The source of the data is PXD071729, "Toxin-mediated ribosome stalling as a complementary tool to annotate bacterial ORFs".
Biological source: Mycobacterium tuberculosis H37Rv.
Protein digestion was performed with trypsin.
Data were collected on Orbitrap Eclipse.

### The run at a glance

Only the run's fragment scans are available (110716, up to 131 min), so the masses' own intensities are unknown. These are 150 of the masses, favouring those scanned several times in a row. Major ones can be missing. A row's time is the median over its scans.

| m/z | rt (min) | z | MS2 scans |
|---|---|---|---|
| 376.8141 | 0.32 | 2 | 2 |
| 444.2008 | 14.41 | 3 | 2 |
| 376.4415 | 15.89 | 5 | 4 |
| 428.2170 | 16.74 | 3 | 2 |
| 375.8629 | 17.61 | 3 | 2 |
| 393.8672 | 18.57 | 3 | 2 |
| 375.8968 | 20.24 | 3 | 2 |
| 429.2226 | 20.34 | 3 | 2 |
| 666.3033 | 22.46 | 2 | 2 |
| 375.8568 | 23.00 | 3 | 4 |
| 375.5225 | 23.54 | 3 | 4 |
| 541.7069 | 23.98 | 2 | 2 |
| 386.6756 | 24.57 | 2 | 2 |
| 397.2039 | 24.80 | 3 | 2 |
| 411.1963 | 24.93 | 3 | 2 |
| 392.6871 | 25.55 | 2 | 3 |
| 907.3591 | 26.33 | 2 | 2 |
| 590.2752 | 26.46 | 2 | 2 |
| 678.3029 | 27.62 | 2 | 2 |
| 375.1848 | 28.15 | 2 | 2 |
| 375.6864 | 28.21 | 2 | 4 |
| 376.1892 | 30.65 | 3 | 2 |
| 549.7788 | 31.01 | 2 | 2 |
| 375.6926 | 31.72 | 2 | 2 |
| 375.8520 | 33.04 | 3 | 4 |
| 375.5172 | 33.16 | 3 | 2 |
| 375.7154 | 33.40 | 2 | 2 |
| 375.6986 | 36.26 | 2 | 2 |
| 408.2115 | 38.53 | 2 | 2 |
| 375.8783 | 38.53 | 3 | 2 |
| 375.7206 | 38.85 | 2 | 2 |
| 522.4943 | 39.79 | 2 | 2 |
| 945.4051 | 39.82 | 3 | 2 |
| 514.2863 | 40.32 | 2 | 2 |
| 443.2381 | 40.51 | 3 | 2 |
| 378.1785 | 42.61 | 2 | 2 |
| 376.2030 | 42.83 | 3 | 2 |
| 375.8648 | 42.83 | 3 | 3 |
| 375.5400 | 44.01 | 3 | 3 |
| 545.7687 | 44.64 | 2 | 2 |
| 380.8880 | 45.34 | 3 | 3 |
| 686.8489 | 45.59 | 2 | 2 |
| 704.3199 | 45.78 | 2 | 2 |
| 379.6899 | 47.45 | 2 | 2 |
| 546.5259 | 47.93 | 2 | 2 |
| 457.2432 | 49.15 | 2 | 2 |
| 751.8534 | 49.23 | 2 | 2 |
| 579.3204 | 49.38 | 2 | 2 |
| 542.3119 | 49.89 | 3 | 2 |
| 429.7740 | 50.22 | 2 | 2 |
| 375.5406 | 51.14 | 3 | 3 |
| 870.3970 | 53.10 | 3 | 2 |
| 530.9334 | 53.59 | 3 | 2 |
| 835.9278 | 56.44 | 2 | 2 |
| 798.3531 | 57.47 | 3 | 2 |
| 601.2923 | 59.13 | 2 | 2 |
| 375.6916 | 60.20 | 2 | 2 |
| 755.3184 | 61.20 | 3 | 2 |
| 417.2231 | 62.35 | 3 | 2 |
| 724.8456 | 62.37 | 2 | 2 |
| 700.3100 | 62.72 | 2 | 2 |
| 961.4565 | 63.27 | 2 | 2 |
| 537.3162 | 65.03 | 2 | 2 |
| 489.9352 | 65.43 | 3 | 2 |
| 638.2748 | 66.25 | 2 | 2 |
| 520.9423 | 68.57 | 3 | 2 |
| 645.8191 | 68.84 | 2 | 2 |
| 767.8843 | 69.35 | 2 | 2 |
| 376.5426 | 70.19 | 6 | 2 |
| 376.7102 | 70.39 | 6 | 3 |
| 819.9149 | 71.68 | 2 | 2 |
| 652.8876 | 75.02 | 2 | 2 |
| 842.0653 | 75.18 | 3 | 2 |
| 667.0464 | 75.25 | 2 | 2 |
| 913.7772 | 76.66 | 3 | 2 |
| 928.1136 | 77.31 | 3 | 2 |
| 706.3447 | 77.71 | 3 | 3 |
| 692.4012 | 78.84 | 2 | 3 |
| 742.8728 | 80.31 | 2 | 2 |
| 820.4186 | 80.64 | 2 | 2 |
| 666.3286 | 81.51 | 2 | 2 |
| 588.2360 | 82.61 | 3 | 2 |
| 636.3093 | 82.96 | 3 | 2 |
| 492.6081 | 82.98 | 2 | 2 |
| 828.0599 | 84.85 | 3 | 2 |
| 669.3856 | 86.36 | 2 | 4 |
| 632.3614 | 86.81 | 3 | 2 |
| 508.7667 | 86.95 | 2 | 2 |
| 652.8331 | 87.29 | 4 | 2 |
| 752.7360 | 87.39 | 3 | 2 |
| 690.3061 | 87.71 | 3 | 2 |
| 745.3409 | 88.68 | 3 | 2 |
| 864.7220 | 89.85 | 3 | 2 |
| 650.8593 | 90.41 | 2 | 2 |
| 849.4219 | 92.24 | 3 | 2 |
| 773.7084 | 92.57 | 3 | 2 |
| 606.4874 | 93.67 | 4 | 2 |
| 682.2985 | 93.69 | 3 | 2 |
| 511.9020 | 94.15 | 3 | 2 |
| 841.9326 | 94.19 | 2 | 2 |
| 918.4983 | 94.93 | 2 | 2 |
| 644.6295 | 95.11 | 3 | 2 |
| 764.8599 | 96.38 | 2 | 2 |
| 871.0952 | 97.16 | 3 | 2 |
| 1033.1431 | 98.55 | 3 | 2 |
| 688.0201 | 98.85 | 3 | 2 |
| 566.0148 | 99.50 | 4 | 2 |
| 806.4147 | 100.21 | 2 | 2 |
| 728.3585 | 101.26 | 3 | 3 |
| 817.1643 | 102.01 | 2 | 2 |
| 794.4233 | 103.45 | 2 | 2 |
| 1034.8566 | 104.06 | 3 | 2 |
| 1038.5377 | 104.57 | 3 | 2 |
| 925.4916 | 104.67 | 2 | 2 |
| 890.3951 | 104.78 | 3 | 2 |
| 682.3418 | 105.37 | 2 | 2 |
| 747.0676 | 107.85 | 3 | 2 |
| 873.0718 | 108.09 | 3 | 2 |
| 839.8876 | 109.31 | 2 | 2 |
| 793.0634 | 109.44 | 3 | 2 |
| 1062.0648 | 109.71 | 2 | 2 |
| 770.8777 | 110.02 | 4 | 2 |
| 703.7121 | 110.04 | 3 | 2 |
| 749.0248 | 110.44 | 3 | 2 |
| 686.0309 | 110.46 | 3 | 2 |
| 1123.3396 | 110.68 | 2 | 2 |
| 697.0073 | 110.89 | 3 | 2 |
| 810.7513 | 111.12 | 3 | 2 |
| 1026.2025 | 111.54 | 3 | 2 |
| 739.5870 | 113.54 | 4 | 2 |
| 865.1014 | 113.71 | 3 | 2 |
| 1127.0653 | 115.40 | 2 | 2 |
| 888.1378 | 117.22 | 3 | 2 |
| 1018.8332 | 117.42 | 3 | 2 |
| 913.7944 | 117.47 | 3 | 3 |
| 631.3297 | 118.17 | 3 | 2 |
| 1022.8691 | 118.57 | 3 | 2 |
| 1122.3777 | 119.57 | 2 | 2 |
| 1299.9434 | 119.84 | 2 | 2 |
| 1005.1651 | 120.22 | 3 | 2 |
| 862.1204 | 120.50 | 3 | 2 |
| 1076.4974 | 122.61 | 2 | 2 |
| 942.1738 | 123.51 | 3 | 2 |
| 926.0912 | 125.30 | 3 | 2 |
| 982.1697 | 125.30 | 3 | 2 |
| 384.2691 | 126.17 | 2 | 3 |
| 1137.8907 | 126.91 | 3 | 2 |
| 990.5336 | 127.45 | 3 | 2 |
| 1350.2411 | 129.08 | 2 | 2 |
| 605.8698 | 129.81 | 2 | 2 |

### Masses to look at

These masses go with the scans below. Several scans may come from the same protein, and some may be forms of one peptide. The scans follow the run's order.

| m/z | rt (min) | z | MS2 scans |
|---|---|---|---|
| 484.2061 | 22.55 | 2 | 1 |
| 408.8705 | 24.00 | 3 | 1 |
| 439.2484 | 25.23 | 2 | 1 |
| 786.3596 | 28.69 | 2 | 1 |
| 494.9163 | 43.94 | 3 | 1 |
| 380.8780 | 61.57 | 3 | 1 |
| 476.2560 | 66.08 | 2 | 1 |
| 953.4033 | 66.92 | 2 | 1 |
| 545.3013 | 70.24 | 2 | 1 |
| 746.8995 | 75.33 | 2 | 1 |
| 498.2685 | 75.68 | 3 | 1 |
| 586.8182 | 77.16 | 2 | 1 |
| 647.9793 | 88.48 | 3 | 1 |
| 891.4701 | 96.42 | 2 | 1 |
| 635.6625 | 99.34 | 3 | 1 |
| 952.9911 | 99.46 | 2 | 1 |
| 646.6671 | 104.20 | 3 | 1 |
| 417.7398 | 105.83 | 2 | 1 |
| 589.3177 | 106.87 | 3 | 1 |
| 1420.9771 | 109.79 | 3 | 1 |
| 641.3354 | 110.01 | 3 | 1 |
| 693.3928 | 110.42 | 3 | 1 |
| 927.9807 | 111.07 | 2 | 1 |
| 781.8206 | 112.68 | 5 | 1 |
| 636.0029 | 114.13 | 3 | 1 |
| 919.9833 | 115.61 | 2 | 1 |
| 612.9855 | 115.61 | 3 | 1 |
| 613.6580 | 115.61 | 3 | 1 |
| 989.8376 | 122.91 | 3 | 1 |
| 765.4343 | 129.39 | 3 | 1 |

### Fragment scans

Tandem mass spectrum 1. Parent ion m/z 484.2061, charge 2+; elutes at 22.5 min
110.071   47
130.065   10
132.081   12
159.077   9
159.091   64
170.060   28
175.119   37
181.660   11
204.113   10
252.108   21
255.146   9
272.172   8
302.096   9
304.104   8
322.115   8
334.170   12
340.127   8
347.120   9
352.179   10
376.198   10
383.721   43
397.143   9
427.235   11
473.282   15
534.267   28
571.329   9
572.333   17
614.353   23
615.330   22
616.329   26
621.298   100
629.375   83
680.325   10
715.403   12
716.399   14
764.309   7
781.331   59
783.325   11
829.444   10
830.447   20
Annotated peaks: y1 +R 175.119; y3 +SN 376.198; y5 +GT 534.267; y6 +S 621.298; y7 +C[Carbamidomethyl] 781.331; b2 +WC[Carbamidomethyl] 347.120; y7-NH3 764.309; W immonium 159.091
Proposed sequence: WC[Carbamidomethyl]SGTSNR - 0.99

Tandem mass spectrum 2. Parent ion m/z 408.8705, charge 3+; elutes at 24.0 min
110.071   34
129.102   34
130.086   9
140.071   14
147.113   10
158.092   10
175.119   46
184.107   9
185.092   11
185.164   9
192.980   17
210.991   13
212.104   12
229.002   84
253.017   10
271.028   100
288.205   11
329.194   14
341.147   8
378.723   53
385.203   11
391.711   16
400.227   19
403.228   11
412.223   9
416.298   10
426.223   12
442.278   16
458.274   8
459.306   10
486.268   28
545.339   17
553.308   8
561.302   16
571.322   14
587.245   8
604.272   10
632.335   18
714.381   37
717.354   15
Annotated peaks: y1 +R 175.119; y5 561.302; y6 +A 632.335; y7(2+) +H 385.203; y1-NH3 158.092; b2-H2O 212.104; b3-H2O 341.147; H immonium 110.071
Proposed sequence: QTEPHAEAVSR - 0.90

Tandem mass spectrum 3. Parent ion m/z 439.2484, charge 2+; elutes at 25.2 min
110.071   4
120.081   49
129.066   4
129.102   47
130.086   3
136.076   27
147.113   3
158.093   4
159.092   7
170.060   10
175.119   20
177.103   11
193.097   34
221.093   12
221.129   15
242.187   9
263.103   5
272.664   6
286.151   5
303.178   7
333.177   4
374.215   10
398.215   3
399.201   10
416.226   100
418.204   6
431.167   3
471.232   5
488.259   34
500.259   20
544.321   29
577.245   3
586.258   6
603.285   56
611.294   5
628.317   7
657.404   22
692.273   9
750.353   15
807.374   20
Annotated peaks: y1 +R 175.119; y4 +PGS 416.226; y5 +K 544.321; y5(2+) 272.664; y6 +L 657.404; b2 +GY 221.093; y1-NH3 158.093; y4-H2O 398.215; y4-NH3 399.201; a2 193.097; int LK 242.187; Y immonium 136.076
Proposed sequence: GYLKPGSR - 0.99
Probable second peptide in the scan: AGFDNAQR, charge 2, m/z 439.71; its peaks: b2 129.066; y2 303.178; y3 374.215; y4 488.259; y5 603.285; y6 750.353; y7 807.374

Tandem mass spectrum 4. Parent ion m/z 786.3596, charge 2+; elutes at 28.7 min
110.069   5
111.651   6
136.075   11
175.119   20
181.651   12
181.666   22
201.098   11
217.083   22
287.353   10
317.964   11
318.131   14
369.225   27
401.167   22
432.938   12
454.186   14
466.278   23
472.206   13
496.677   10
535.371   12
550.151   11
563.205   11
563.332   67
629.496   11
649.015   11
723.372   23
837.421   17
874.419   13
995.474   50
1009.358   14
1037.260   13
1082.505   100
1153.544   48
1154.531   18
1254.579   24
Annotated peaks: y1 +R 175.119; y3 +PP 369.225; y4 +P 466.278; y5 +P 563.332; y9 995.474; y10 +S 1082.505; y11 +A 1153.544; y12 +T 1254.579; b2 +TD 217.083; b3 +T 318.131; b4-H2O 401.167; b5-H2O 472.206
Proposed sequence: TDTTASGTNC[Carbamidomethyl]PPPPR - 0.99

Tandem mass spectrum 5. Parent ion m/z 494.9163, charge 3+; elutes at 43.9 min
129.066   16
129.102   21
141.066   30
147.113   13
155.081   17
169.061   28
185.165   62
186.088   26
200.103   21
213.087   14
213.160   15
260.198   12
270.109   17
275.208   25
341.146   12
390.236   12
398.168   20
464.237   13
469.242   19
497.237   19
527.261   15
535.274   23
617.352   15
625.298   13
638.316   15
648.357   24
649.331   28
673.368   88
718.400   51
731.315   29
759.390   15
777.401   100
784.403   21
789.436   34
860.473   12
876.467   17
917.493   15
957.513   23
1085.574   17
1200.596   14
Annotated peaks: y1 +K 147.113; y2 +K 275.208; y3 +D 390.236; y5 +PW 673.368; y8 +GVQ 957.513; y10 +GA 1085.574; y11 +D 1200.596; y12(2+) +P 649.331; b2 +AN 186.088; b4 +PD 398.168; y1-H2O 129.102; y6-NH3 784.403; b2-NH3 169.061; int PDG 270.109; int PDGA 341.146; int PDGAGV 497.237; int PWDK 527.261
Proposed sequence: ANPDGAGVQPWDKK - 0.99
Probable second peptide in the scan: AGAATEVELK, charge 2, m/z 494.77; its peaks: b2 129.066; b3 200.103; y2 260.198; y5 617.352; y6 718.400; y7 789.436; y8 860.473; y9 917.493

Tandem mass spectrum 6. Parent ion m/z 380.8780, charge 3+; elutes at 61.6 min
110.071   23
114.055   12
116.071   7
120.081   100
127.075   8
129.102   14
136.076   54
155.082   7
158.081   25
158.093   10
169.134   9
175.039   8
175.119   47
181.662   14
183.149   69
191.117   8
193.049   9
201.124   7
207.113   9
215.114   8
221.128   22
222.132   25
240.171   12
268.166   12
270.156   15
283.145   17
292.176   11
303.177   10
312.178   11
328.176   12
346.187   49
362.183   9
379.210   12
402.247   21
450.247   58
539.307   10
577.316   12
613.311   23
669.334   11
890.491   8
Annotated peaks: y1 +R 175.119; y2 +Q 303.177; y3 +V 402.247; y4 +H 539.307; y4(2+) 270.156; y1-NH3 158.093; H immonium 110.071
Proposed sequence: M[Oxidation]IIDLHVQR - 0.99

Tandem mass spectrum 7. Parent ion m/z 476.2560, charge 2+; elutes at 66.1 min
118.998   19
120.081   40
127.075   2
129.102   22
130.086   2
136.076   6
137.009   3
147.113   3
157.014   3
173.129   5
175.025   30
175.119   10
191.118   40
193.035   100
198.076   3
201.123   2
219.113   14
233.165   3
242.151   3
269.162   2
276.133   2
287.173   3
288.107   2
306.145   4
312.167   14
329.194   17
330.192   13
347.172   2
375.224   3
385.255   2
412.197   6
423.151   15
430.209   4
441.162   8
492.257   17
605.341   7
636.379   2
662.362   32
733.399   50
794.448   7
Annotated peaks: y1 +R 175.119; y3 +PG 329.194; y4 +Y 492.257; y5 +L 605.341; y6 +G 662.362; y7 +A 733.399; b2 +AF 219.113; b4 +AG 347.172; y3-NH3 312.167; a2 191.118; int AGL 242.151; int FAG 276.133; F immonium 120.081; Y immonium 136.076
Proposed sequence: AFAGLYPGR - 0.99

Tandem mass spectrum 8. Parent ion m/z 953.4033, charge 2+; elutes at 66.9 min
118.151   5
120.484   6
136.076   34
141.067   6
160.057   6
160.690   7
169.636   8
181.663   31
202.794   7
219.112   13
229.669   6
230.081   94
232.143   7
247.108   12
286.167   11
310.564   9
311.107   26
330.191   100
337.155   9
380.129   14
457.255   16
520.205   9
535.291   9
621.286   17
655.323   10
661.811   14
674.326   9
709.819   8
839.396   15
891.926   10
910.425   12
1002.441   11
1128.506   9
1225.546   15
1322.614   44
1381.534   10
Annotated peaks: y6 621.286; y8 +AF 839.396; y9 +A 910.425; y11 +SM 1128.506; y12 +P 1225.546; y13 +P 1322.614; y13(2+) 661.811; b2 +YM[Oxidation] 311.107; b2-CH4SO 247.108; b3-H2O 380.129; b5-CH4SO 520.205; Y immonium 136.076
Proposed sequence: YM[Oxidation]SADPPSMAAFNADSSK - 0.90

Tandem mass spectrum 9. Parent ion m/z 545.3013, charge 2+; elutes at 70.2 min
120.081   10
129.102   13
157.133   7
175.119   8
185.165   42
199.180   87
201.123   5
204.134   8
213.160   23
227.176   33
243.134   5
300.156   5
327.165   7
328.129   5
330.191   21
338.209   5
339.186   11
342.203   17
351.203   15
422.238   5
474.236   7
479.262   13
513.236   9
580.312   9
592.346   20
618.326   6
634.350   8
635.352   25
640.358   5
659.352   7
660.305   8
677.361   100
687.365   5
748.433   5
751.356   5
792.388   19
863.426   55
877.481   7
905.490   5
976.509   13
Annotated peaks: none
Proposed sequence: unassigned

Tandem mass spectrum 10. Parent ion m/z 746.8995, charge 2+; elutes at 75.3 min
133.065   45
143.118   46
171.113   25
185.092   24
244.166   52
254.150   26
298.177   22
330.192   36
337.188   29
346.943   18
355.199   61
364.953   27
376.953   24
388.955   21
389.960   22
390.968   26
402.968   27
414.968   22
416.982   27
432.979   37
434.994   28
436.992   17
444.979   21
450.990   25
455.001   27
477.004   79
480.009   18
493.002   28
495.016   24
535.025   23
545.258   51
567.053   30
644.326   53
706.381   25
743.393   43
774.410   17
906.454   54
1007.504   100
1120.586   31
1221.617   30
Annotated peaks: y2 +PK 244.166; y5 +GDE 545.258; y6 +V 644.326; y7 +V 743.393; y8 +Y 906.454; y9 +T 1007.504; b2 +AV 171.113; b11 1120.586; b3-H2O 254.150; b4-H2O 355.199; a2 143.118
Proposed sequence: AVTTLTYVVGDEPK - 0.99

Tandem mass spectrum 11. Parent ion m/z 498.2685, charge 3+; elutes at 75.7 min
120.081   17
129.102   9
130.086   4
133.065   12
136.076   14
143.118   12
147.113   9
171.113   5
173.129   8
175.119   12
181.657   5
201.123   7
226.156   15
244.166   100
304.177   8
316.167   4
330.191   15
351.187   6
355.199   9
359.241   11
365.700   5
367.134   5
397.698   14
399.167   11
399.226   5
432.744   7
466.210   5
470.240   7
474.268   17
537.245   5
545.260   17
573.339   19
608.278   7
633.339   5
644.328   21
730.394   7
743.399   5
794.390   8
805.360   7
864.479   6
The same neutral mass as scan 10, in a different charge state and at about the same time. The peaks in common include that scan's b2, y2, y5, y6 and y7.
Annotated peaks: y1 +K 147.113; y2 +P 244.166; y5 +GDE 545.260; y6 +V 644.328; y7 +V 743.399; b2 +AV 171.113; y1-H2O 129.102; y1-NH3 130.086; y2-H2O 226.156; b4-H2O 355.199; a2 143.118; int VT-CO 173.129; int VT 201.123; Y immonium 136.076
Proposed sequence: AVTTLTYVVGDEPK - 0.90
Probable second peptide in the scan: DNHVAAAGSVVDALR, charge 3, m/z 498.93; its peaks: y1 175.119; y3 359.241; b4 466.210; y4 474.268; b5 537.245; y5 573.339; b6 608.278

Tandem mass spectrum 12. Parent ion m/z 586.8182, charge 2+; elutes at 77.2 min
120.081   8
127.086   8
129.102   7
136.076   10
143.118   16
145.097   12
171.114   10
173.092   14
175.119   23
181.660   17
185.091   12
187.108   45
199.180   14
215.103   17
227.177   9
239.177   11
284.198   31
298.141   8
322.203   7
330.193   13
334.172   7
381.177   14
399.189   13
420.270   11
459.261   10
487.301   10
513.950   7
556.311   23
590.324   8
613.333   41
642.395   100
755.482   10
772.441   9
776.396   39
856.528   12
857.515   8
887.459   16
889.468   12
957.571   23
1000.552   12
Annotated peaks: y1 +R 175.119; y4 +AQL 487.301; y7 +DAV 772.441; y8 +D 887.459; y9 +L 1000.552; b2 +TA 173.092; a2 145.097
Proposed sequence: TALDDAVAQLR - 0.90
Probable second peptide in the scan: DVTTLPAVISR, charge 2, m/z 586.34; its peaks: b2 215.103; y6 642.395; y7 755.482; y8 856.528; y9 957.571

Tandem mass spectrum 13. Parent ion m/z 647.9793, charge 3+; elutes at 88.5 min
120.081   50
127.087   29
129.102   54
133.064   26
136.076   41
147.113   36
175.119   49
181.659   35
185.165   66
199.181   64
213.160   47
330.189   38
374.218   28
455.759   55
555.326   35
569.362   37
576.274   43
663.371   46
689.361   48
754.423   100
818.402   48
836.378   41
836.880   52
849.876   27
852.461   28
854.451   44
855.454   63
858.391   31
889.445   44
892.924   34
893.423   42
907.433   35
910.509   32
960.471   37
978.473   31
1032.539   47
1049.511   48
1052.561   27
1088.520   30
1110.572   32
Annotated peaks: y1 +R 175.119; y3 +AQ 374.218; y16(2+) 892.924; b8 689.361; b9 +E 818.402; a2 129.102; F immonium 120.081; y16(2+) iso1 893.423
Proposed sequence: VGTGVGFAEDQVFEMAQR picked at isotope +1 - 0.45 or something unlisted - 0.55

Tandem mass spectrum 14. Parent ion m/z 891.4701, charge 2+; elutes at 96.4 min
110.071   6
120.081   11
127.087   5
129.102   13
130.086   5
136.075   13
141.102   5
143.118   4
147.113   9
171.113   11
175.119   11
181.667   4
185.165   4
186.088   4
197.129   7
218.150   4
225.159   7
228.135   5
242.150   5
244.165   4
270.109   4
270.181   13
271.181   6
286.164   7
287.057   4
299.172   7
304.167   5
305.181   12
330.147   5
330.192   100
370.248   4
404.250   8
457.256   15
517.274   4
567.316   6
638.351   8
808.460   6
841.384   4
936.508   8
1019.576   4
Annotated peaks: y1 +K 147.113; y2 +A 218.150; y3 +S 305.181; y4 +V 404.250; y5 +Y 567.316; y6 +A 638.351; y8 +GI 808.460; y10 +GA 936.508; b2 +IG 171.113; b3 +V 270.181; y1-H2O 129.102; y1-NH3 130.086; a2 143.118; int GAG 186.088; int LGA 242.150; int LGAG 299.172; Y immonium 136.075
Proposed sequence: IGVLGAGM[Oxidation]MGAGIAYVSAK - 0.55 or IGVLGAGMM[Oxidation]GAGIAYVSAK - 0.40

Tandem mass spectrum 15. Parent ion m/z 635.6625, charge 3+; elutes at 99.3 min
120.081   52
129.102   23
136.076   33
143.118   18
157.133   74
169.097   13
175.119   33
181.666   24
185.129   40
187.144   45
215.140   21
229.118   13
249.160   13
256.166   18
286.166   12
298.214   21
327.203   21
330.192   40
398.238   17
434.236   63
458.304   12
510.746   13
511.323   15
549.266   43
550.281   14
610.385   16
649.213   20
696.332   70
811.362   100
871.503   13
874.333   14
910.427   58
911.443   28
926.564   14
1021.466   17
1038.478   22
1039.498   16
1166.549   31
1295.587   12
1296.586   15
Annotated peaks: y1 +R 175.119; y4 +TAS 434.236; y5 +D 549.266; y6 +F 696.332; y7 +D 811.362; y8 +V 910.427; y9 +Q 1038.478; y11 +GA 1166.549; y12 +E 1295.587; b2 +AI 185.129; b3 +L 298.214; b6 +AAA 511.323; b7 +V 610.385; y9-NH3 1021.466; y9-H2O(2+) 510.746; a2 157.133; int VE 229.118; int LAA 256.166; int LAAA 327.203; F immonium 120.081; y12 iso1 1296.586
Proposed sequence: AILAAAVEGAQVDFDTASR - 0.99

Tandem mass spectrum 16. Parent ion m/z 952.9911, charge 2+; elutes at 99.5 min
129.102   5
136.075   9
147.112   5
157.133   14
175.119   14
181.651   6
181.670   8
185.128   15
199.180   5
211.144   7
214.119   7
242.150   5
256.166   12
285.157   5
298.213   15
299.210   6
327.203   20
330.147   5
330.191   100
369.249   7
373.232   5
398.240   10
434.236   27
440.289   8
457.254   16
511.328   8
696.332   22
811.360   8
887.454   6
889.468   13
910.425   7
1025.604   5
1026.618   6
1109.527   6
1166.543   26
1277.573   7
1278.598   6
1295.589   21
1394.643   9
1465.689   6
Same neutral mass as scan 15, in a different charge state and at about the same time. The peaks in common include scan 15's b6, y1, y4, y6, y7, y8, y11 and y12.
Annotated peaks: y1 +R 175.119; y4 +TAS 434.236; y6 +FD 696.332; y7 +D 811.360; y8 +V 910.425; y10 +AQ 1109.527; y11 +G 1166.543; y12 +E 1295.589; y13 +V 1394.643; y14 +A 1465.689; b2 +AI 185.128; b3 +L 298.213; b4 +A 369.249; b5 +A 440.289; b6 +A 511.328; y12-H2O 1277.573; a2 157.133; int AAA 214.119; int AAV 242.150; int LAA 256.166; int LAAA 327.203
Proposed sequence: AILAAAVEGAQVDFDTASR - 0.99

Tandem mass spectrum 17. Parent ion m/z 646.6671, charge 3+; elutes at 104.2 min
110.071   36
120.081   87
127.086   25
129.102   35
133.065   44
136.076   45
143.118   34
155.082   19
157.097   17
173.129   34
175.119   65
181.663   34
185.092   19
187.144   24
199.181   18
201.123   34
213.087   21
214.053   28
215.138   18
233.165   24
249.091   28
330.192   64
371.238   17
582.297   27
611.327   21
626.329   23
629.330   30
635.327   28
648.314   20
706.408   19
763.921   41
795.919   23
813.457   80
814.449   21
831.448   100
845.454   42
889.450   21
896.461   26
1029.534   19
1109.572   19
Annotated peaks: y1 +R 175.119; y13(2+) 795.919; b2 +TM[Oxidation] 249.091; b7 845.454; y3-CH4SO 371.238; y9-CH4SO 1029.534; y13-CH4SO(2+) 763.921; b2-CH4SO 185.092; F immonium 120.081
Proposed sequence: TM[Oxidation]VDLIRPIEFGDM[Oxidation]LR - 0.90

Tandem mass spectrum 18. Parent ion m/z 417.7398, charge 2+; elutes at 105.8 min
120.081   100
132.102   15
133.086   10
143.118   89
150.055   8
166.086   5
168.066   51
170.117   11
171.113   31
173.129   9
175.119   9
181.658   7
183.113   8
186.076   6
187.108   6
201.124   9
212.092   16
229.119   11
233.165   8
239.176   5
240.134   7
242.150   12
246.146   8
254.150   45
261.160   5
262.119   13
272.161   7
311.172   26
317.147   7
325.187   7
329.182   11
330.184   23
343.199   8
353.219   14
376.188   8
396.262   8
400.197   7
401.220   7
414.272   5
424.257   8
Annotated peaks: y1 +L 132.102; y2 +N 246.146; b2 +AV 171.113; b3 +A 242.150; b4 +S 329.182; y2-NH3 229.119; y3-NH3 376.188; b4-H2O 311.172; b5-H2O 424.257; a2 143.118; int SL-CO 173.129; int SL-H2O 183.113; int SL 201.124; int LF-CO 233.165; int ASL-H2O 254.150; int LF 261.160; int FN 262.119; int ASL 272.161; F immonium 120.081
Proposed sequence: AVASLFNL - 0.99

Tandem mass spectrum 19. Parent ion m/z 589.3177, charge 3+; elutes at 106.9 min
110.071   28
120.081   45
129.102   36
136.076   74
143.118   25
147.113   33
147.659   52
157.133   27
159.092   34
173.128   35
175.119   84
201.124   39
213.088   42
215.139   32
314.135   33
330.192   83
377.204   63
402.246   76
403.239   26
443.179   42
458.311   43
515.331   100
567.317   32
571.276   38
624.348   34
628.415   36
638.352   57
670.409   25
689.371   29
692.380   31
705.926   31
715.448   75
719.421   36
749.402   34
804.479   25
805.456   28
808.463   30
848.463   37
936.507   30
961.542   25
Annotated peaks: y1 +K 147.113; y5 567.317; y6 +A 638.352; y8 +GI 808.463; y10 +GA 936.507; y1-H2O 129.102; y2-NH3 201.124; a2 143.118; Y immonium 136.076
Proposed sequence: IGVLGAGMMGAGIAYVSAK - 0.90

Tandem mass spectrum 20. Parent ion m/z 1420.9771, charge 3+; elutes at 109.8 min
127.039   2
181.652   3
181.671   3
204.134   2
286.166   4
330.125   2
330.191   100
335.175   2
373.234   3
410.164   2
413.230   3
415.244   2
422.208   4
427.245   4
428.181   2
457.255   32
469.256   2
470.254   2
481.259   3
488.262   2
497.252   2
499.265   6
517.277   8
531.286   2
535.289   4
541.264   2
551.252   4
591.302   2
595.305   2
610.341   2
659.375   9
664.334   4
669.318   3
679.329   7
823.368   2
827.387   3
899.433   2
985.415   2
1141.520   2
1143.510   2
Annotated peaks: y2 +GK 204.134; y3 +M 335.175; y4 +S 422.208; y5 +E 551.252; y6 +I 664.334; y10 1141.520; b4 428.181; b5 +I 541.264; b6 +Q 669.318; b4-H2O 410.164
Proposed sequence: PDNTIQWDKDADGIVTLTMDDPSGSTNVMNEAYIESMGK picked at isotope +2 - 0.85 or something unlisted - 0.15

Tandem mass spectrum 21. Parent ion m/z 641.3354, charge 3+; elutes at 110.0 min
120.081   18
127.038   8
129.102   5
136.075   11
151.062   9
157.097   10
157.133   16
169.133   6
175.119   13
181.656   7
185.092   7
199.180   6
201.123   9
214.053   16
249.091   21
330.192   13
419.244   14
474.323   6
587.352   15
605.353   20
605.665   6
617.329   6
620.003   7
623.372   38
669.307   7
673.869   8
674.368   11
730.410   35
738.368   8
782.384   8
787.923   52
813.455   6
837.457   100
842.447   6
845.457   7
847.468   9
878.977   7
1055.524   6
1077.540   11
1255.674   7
Against scan 17, the neutral mass is about 16.00 Da lighter. The peaks in common include scan 17's b2, b7 and y1. Shifted by that mass, divided by the ion's charge: that scan's y13(2+) to 787.923.
Annotated peaks: y1 +R 175.119; y3 +ML 419.244; y6 +FGD 738.368; y9 +PIE 1077.540; y10(2+) +R 617.329; y11(2+) +I 673.869; y12(2+) +L 730.410; y13(2+) +D 787.923; y14(2+) +V 837.457; b2 +TM[Oxidation] 249.091; b7 845.457; b2-CH4SO 185.092; precursor-CH4SO(3+) 620.003; F immonium 120.081; y11(2+) iso1 674.368
Proposed sequence: TM[Oxidation]VDLIRPIEFGDMLR - 0.99

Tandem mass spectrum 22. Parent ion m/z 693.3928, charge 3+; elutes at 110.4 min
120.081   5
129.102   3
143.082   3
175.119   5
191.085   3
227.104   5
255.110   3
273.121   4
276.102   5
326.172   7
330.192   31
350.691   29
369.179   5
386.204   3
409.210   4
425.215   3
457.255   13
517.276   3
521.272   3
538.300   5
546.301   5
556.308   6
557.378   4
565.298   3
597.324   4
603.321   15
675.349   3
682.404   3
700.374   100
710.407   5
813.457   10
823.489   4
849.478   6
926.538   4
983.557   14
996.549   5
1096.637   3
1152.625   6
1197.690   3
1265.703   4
Annotated peaks: y1 +R 175.119; y6 546.301; y7 +G 603.321; y8 +P 700.374; y8(2+) 350.691; y9 +L 813.457; y10 +L 926.538; y11 +G 983.557; y12 +L 1096.637; y13 +T 1197.690; b3 +GSQ 273.121; b4 +L 386.204; b6 +GL 556.308; b12 1152.625; b13 +L 1265.703; b3-H2O 255.110; b4-NH3 369.179; b5-H2O 425.215; b6-H2O 538.300; int PE 227.104; int PEV 326.172; int PEVTLG 597.324
Proposed sequence: GSQLGLPEVTLGLLPGGGGVTR - 0.99

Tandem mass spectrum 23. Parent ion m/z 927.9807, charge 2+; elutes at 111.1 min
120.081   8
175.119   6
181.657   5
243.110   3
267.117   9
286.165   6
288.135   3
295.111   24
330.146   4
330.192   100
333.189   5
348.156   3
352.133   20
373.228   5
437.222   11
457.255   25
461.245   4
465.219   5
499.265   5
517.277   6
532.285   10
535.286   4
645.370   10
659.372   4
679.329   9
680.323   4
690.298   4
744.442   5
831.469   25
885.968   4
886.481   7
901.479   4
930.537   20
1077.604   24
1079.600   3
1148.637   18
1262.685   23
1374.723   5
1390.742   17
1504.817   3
Annotated peaks: y1 +R 175.119; y3 +GT 333.189; y4 +Q 461.245; y5 +A 532.285; y6 +L 645.370; y7 +V 744.442; y8 +S 831.469; y9 +V 930.537; y10 +F 1077.604; y11 +A 1148.637; y12 +N 1262.685; y13 +Q 1390.742; b2 +M[Oxidation]F 295.111; b3 +G 352.133; b4 +I 465.219; y9-NH3(2+) 457.255; b3-CH4SO 288.135; b6-NH3 690.298; a2 267.117; a4 437.222; int QN 243.110; F immonium 120.081
Proposed sequence: M[Oxidation]FGIQNAFVSVLAQGTR - 0.99

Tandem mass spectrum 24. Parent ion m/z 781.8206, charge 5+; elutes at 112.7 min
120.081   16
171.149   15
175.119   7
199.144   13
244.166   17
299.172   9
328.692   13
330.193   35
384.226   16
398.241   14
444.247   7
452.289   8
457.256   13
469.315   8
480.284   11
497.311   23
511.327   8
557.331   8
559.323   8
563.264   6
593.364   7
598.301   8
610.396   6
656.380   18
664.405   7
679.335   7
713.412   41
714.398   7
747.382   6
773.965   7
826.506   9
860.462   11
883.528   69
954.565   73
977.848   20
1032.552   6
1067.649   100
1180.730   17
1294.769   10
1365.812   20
Annotated peaks: y1 +R 175.119; y5 559.323; y6 +P 656.380; y6(2+) 328.692; y8 +FG 860.462; b28(3+) 977.848; F immonium 120.081
Proposed sequence: VTIEHEAPVALGDKLEIISHVHPAGSTEIFGPGLVDR picked at isotope +1 - 0.60 or something unlisted - 0.40

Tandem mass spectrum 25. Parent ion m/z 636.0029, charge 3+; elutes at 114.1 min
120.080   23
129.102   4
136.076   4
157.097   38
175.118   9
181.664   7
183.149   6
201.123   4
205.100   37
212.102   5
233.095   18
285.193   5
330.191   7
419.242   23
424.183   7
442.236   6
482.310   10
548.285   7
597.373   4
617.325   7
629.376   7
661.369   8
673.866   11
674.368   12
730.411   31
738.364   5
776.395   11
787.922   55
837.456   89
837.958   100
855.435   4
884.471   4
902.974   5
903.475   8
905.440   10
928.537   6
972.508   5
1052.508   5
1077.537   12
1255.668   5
Relative to scan 21, this peptide measures about 16.00 Da lighter. The peaks in common include scan 21's y3, y6, y9, y10(2+), y11(2+), y12(2+), y13(2+) and y14(2+). Moved by the same mass: that scan's b2 to 233.095.
Annotated peaks: y1 +R 175.118; y3 +ML 419.242; y6 +FGD 738.364; y9 +PIE 1077.537; y10(2+) +R 617.325; y11(2+) +I 673.866; y12(2+) +L 730.411; y13(2+) +D 787.922; y14(2+) +V 837.456; y15(2+) +M 902.974; b2 +TM 233.095; a2 205.100; F immonium 120.080; y11(2+) iso1 674.368; y14(2+) iso1 837.958; y15(2+) iso1 903.475
Proposed sequence: TMVDLIRPIEFGDMLR - 0.99

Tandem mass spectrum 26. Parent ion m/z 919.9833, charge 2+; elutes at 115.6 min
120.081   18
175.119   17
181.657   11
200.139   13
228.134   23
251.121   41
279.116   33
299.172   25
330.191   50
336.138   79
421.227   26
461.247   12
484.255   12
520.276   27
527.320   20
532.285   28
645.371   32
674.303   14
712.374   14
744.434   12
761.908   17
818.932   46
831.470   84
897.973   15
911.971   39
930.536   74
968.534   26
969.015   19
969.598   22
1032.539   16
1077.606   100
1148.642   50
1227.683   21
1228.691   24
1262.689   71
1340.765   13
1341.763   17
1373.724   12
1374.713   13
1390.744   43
Compared with scan 23, the neutral mass is about 15.99 Da lighter. Recurring here: scan 23's y6, y7, y8, y9, y10, y11, y12 and y13. Moved by the same mass: scan 23's b2 to 279.116, b3 to 336.138.
Annotated peaks: y1 +R 175.119; y4 +QGT 461.247; y5 +A 532.285; y6 +L 645.371; y7 +V 744.434; y8 +S 831.470; y9 +V 930.536; y10 +F 1077.606; y11 +A 1148.642; y12 +N 1262.689; y13 +Q 1390.744; b2 +MF 279.116; b3 +G 336.138; y13-NH3 1373.724; b6-NH3 674.303; a2 251.121; int GIQ 299.172; F immonium 120.081
Proposed sequence: MFGIQNAFVSVLAQGTR - 0.99

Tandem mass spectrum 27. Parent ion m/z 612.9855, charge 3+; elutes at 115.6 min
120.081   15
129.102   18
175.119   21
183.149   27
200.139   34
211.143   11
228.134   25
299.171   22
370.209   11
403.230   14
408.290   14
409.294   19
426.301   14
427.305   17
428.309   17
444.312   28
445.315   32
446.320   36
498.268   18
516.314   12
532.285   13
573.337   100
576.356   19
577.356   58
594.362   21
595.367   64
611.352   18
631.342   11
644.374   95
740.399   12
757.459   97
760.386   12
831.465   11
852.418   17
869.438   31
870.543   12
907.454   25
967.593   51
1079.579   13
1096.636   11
Annotated peaks: y7 907.454; b6 631.342; b7 +E 760.386; a2 129.102; F immonium 120.081
Proposed sequence: GVDFVIEAVFENQELK - 0.60 or something unlisted - 0.40
Probable second peptide in the scan: NLAAQIEEPILAGLIDR, charge 3, m/z 612.68; its peaks: y1 175.119; b2 228.134; b3 299.171; b4 370.209; y3 403.230; b5 498.268; y4 516.314; y5 573.337; b6 611.352; y6 644.374; y7 757.459; b8 869.438; y8 870.543; y9 967.593; b10 1079.579; y10 1096.636

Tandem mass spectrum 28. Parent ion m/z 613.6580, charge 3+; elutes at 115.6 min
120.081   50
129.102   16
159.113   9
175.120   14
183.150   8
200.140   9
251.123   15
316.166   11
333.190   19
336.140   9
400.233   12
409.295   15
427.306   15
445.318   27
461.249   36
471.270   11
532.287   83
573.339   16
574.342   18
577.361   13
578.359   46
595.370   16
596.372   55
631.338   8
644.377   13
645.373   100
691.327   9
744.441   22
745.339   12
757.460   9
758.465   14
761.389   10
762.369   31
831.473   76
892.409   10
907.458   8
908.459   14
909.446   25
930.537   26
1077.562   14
Same neutral mass as scan 26, in a different charge state and at about the same time. The peaks in common include that scan's b3, y1, y4, y5, y6, y7, y8 and y9.
Annotated peaks: y1 +R 175.120; y3 +GT 333.190; y4 +Q 461.249; y5 +A 532.287; y6 +L 645.373; y7 +V 744.441; y8 +S 831.473; y9 +V 930.537; b3 +MFG 336.140; b6 +IQN 691.327; b7 +A 762.369; y3-NH3 316.166; b7-NH3 745.339; b8-NH3 892.409; a2 251.123; F immonium 120.081
Proposed sequence: MFGIQNAFVSVLAQGTR - 0.99

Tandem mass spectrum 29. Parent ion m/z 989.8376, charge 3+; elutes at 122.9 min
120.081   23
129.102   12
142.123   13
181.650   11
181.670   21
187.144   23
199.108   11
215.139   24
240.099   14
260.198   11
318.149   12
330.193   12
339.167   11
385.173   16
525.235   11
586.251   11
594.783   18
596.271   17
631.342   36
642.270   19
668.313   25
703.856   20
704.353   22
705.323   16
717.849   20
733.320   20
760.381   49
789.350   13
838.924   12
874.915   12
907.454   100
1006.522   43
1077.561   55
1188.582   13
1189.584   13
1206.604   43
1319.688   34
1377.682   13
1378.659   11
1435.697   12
Annotated peaks: y2 +LK 260.198; y5 +NQE 631.342; y6 +E 760.381; y7 +F 907.454; y8 +V 1006.522; y9 +A 1077.561; y10 +E 1206.604; y11 +I 1319.688; b2 +IT 215.139; b12 1188.582; y1-H2O 129.102; y10-NH3 1189.584; a2 187.144; int TP 199.108; int PTAD 385.173; F immonium 120.081
Proposed sequence: ITPTADAADFKGVDFVIEAVFENQELK - 0.90

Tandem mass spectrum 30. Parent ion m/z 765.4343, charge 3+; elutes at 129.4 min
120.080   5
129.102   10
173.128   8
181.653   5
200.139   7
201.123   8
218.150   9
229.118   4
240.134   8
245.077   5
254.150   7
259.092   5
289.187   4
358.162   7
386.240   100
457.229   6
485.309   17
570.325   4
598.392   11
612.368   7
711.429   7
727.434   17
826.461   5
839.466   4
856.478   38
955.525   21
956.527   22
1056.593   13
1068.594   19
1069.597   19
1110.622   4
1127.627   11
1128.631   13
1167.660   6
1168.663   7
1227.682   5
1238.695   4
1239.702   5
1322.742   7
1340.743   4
Annotated peaks: y2 +AK 218.150; y3 +A 289.187; y4 +P 386.240; y5 +V 485.309; y6 +L 598.392; y7 +E 727.434; y8 +E 856.478; y10 +TV 1056.593; y11 +A 1127.627; b2 +AK 200.139; b6 612.368; b8 +VD 826.461; b10 +EL 1068.594; b11 +V 1167.660; b12 +A 1238.695; y1-H2O 129.102; y2-NH3 201.123; int VE 229.118; int PAA 240.134; int DE 245.077; int EE 259.092; int DEL 358.162; int LVDE 457.229; b10 iso1 1069.597; y11 iso1 1128.631; b11 iso1 1168.663; b12 iso1 1239.702
Proposed sequence: AKEIGLVDELVATVEELVPAAK - 0.99

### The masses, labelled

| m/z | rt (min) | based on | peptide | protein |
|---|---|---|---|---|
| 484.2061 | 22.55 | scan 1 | WC[Carbamidomethyl]SGTSNR | Conserved protein (O53751) |
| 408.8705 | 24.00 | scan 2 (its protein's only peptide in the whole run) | QTEPHAEAVSR | Rv0767c (rests on one peptide) |
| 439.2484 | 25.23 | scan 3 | GYLKPGSR | Conserved protein (O53751) |
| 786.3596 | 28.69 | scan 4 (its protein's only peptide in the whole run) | TDTTASGTNC[Carbamidomethyl]PPPPR | ptkA (rests on one peptide) |
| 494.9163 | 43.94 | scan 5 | ANPDGAGVQPWDKK | fadB |
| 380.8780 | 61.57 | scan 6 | M[Oxidation]IIDLHVQR | lipV |
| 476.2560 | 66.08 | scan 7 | AFAGLYPGR | lipD |
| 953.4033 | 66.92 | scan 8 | YM[Oxidation]SADPPSMAAFNADSSK | Rv2576c |
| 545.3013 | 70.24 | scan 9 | unlabelled | - |
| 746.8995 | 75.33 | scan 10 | AVTTLTYVVGDEPK | Conserved protein (O53751) |
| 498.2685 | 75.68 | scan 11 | AVTTLTYVVGDEPK | Conserved protein (O53751) |
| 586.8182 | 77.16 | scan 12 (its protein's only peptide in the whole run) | TALDDAVAQLR | ipdA (rests on one peptide) |
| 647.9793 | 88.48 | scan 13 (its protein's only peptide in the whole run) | VGTGVGFAEDQVFEMAQR picked at isotope +1 (only a guess) | eccC2, if the peptide is right (rests on one peptide) |
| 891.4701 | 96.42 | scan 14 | IGVLGAGM[Oxidation]MGAGIAYVSAK (site uncertain) | fadB |
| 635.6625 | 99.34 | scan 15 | AILAAAVEGAQVDFDTASR | fadB |
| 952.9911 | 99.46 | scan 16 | AILAAAVEGAQVDFDTASR | fadB |
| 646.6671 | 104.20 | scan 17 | TM[Oxidation]VDLIRPIEFGDM[Oxidation]LR | Conserved protein (O53751) |
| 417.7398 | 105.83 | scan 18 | AVASLFNL | Conserved protein (O53751) |
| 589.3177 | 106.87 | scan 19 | IGVLGAGMMGAGIAYVSAK | fadB |
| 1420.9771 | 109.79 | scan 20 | PDNTIQWDKDADGIVTLTMDDPSGSTNVMNEAYIESMGK picked at isotope +2 | fadB |
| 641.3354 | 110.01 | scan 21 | TM[Oxidation]VDLIRPIEFGDMLR | Conserved protein (O53751) |
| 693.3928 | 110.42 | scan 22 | GSQLGLPEVTLGLLPGGGGVTR | fadB |
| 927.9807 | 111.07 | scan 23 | M[Oxidation]FGIQNAFVSVLAQGTR | fadB |
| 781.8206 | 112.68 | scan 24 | VTIEHEAPVALGDKLEIISHVHPAGSTEIFGPGLVDR picked at isotope +1 (uncertain) | Conserved protein (O53751), if the peptide is right |
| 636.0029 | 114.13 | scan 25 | TMVDLIRPIEFGDMLR | Conserved protein (O53751) |
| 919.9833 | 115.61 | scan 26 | MFGIQNAFVSVLAQGTR | fadB |
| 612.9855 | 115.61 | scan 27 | GVDFVIEAVFENQELK (uncertain) | fadB, if the peptide is right |
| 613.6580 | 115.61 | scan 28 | MFGIQNAFVSVLAQGTR | fadB |
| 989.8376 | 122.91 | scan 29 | ITPTADAADFKGVDFVIEAVFENQELK | fadB |
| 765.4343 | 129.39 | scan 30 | AKEIGLVDELVATVEELVPAAK | fadB |

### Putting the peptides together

- Scans 1, 3, 10, 11, 17, 18, 21 and 25: 5 peptides of Conserved protein (Rv0466, O53751). These scans cover residues 69-84, 88-95, 151-158 and 243-264 of its 264 residues. Scan 24 may belong here too.
- Scans 5, 14, 15, 16, 19, 20, 22, 23, 26, 28, 29 and 30: 8 peptides of Probable fatty oxidation protein FadB (fadB, O53872). These scans cover residues 2-40, 134-155, 159-175, 181-202, 211-224, 263-281, 328-346 and 393-419 of its 720 residues. Scan 27 may belong here too.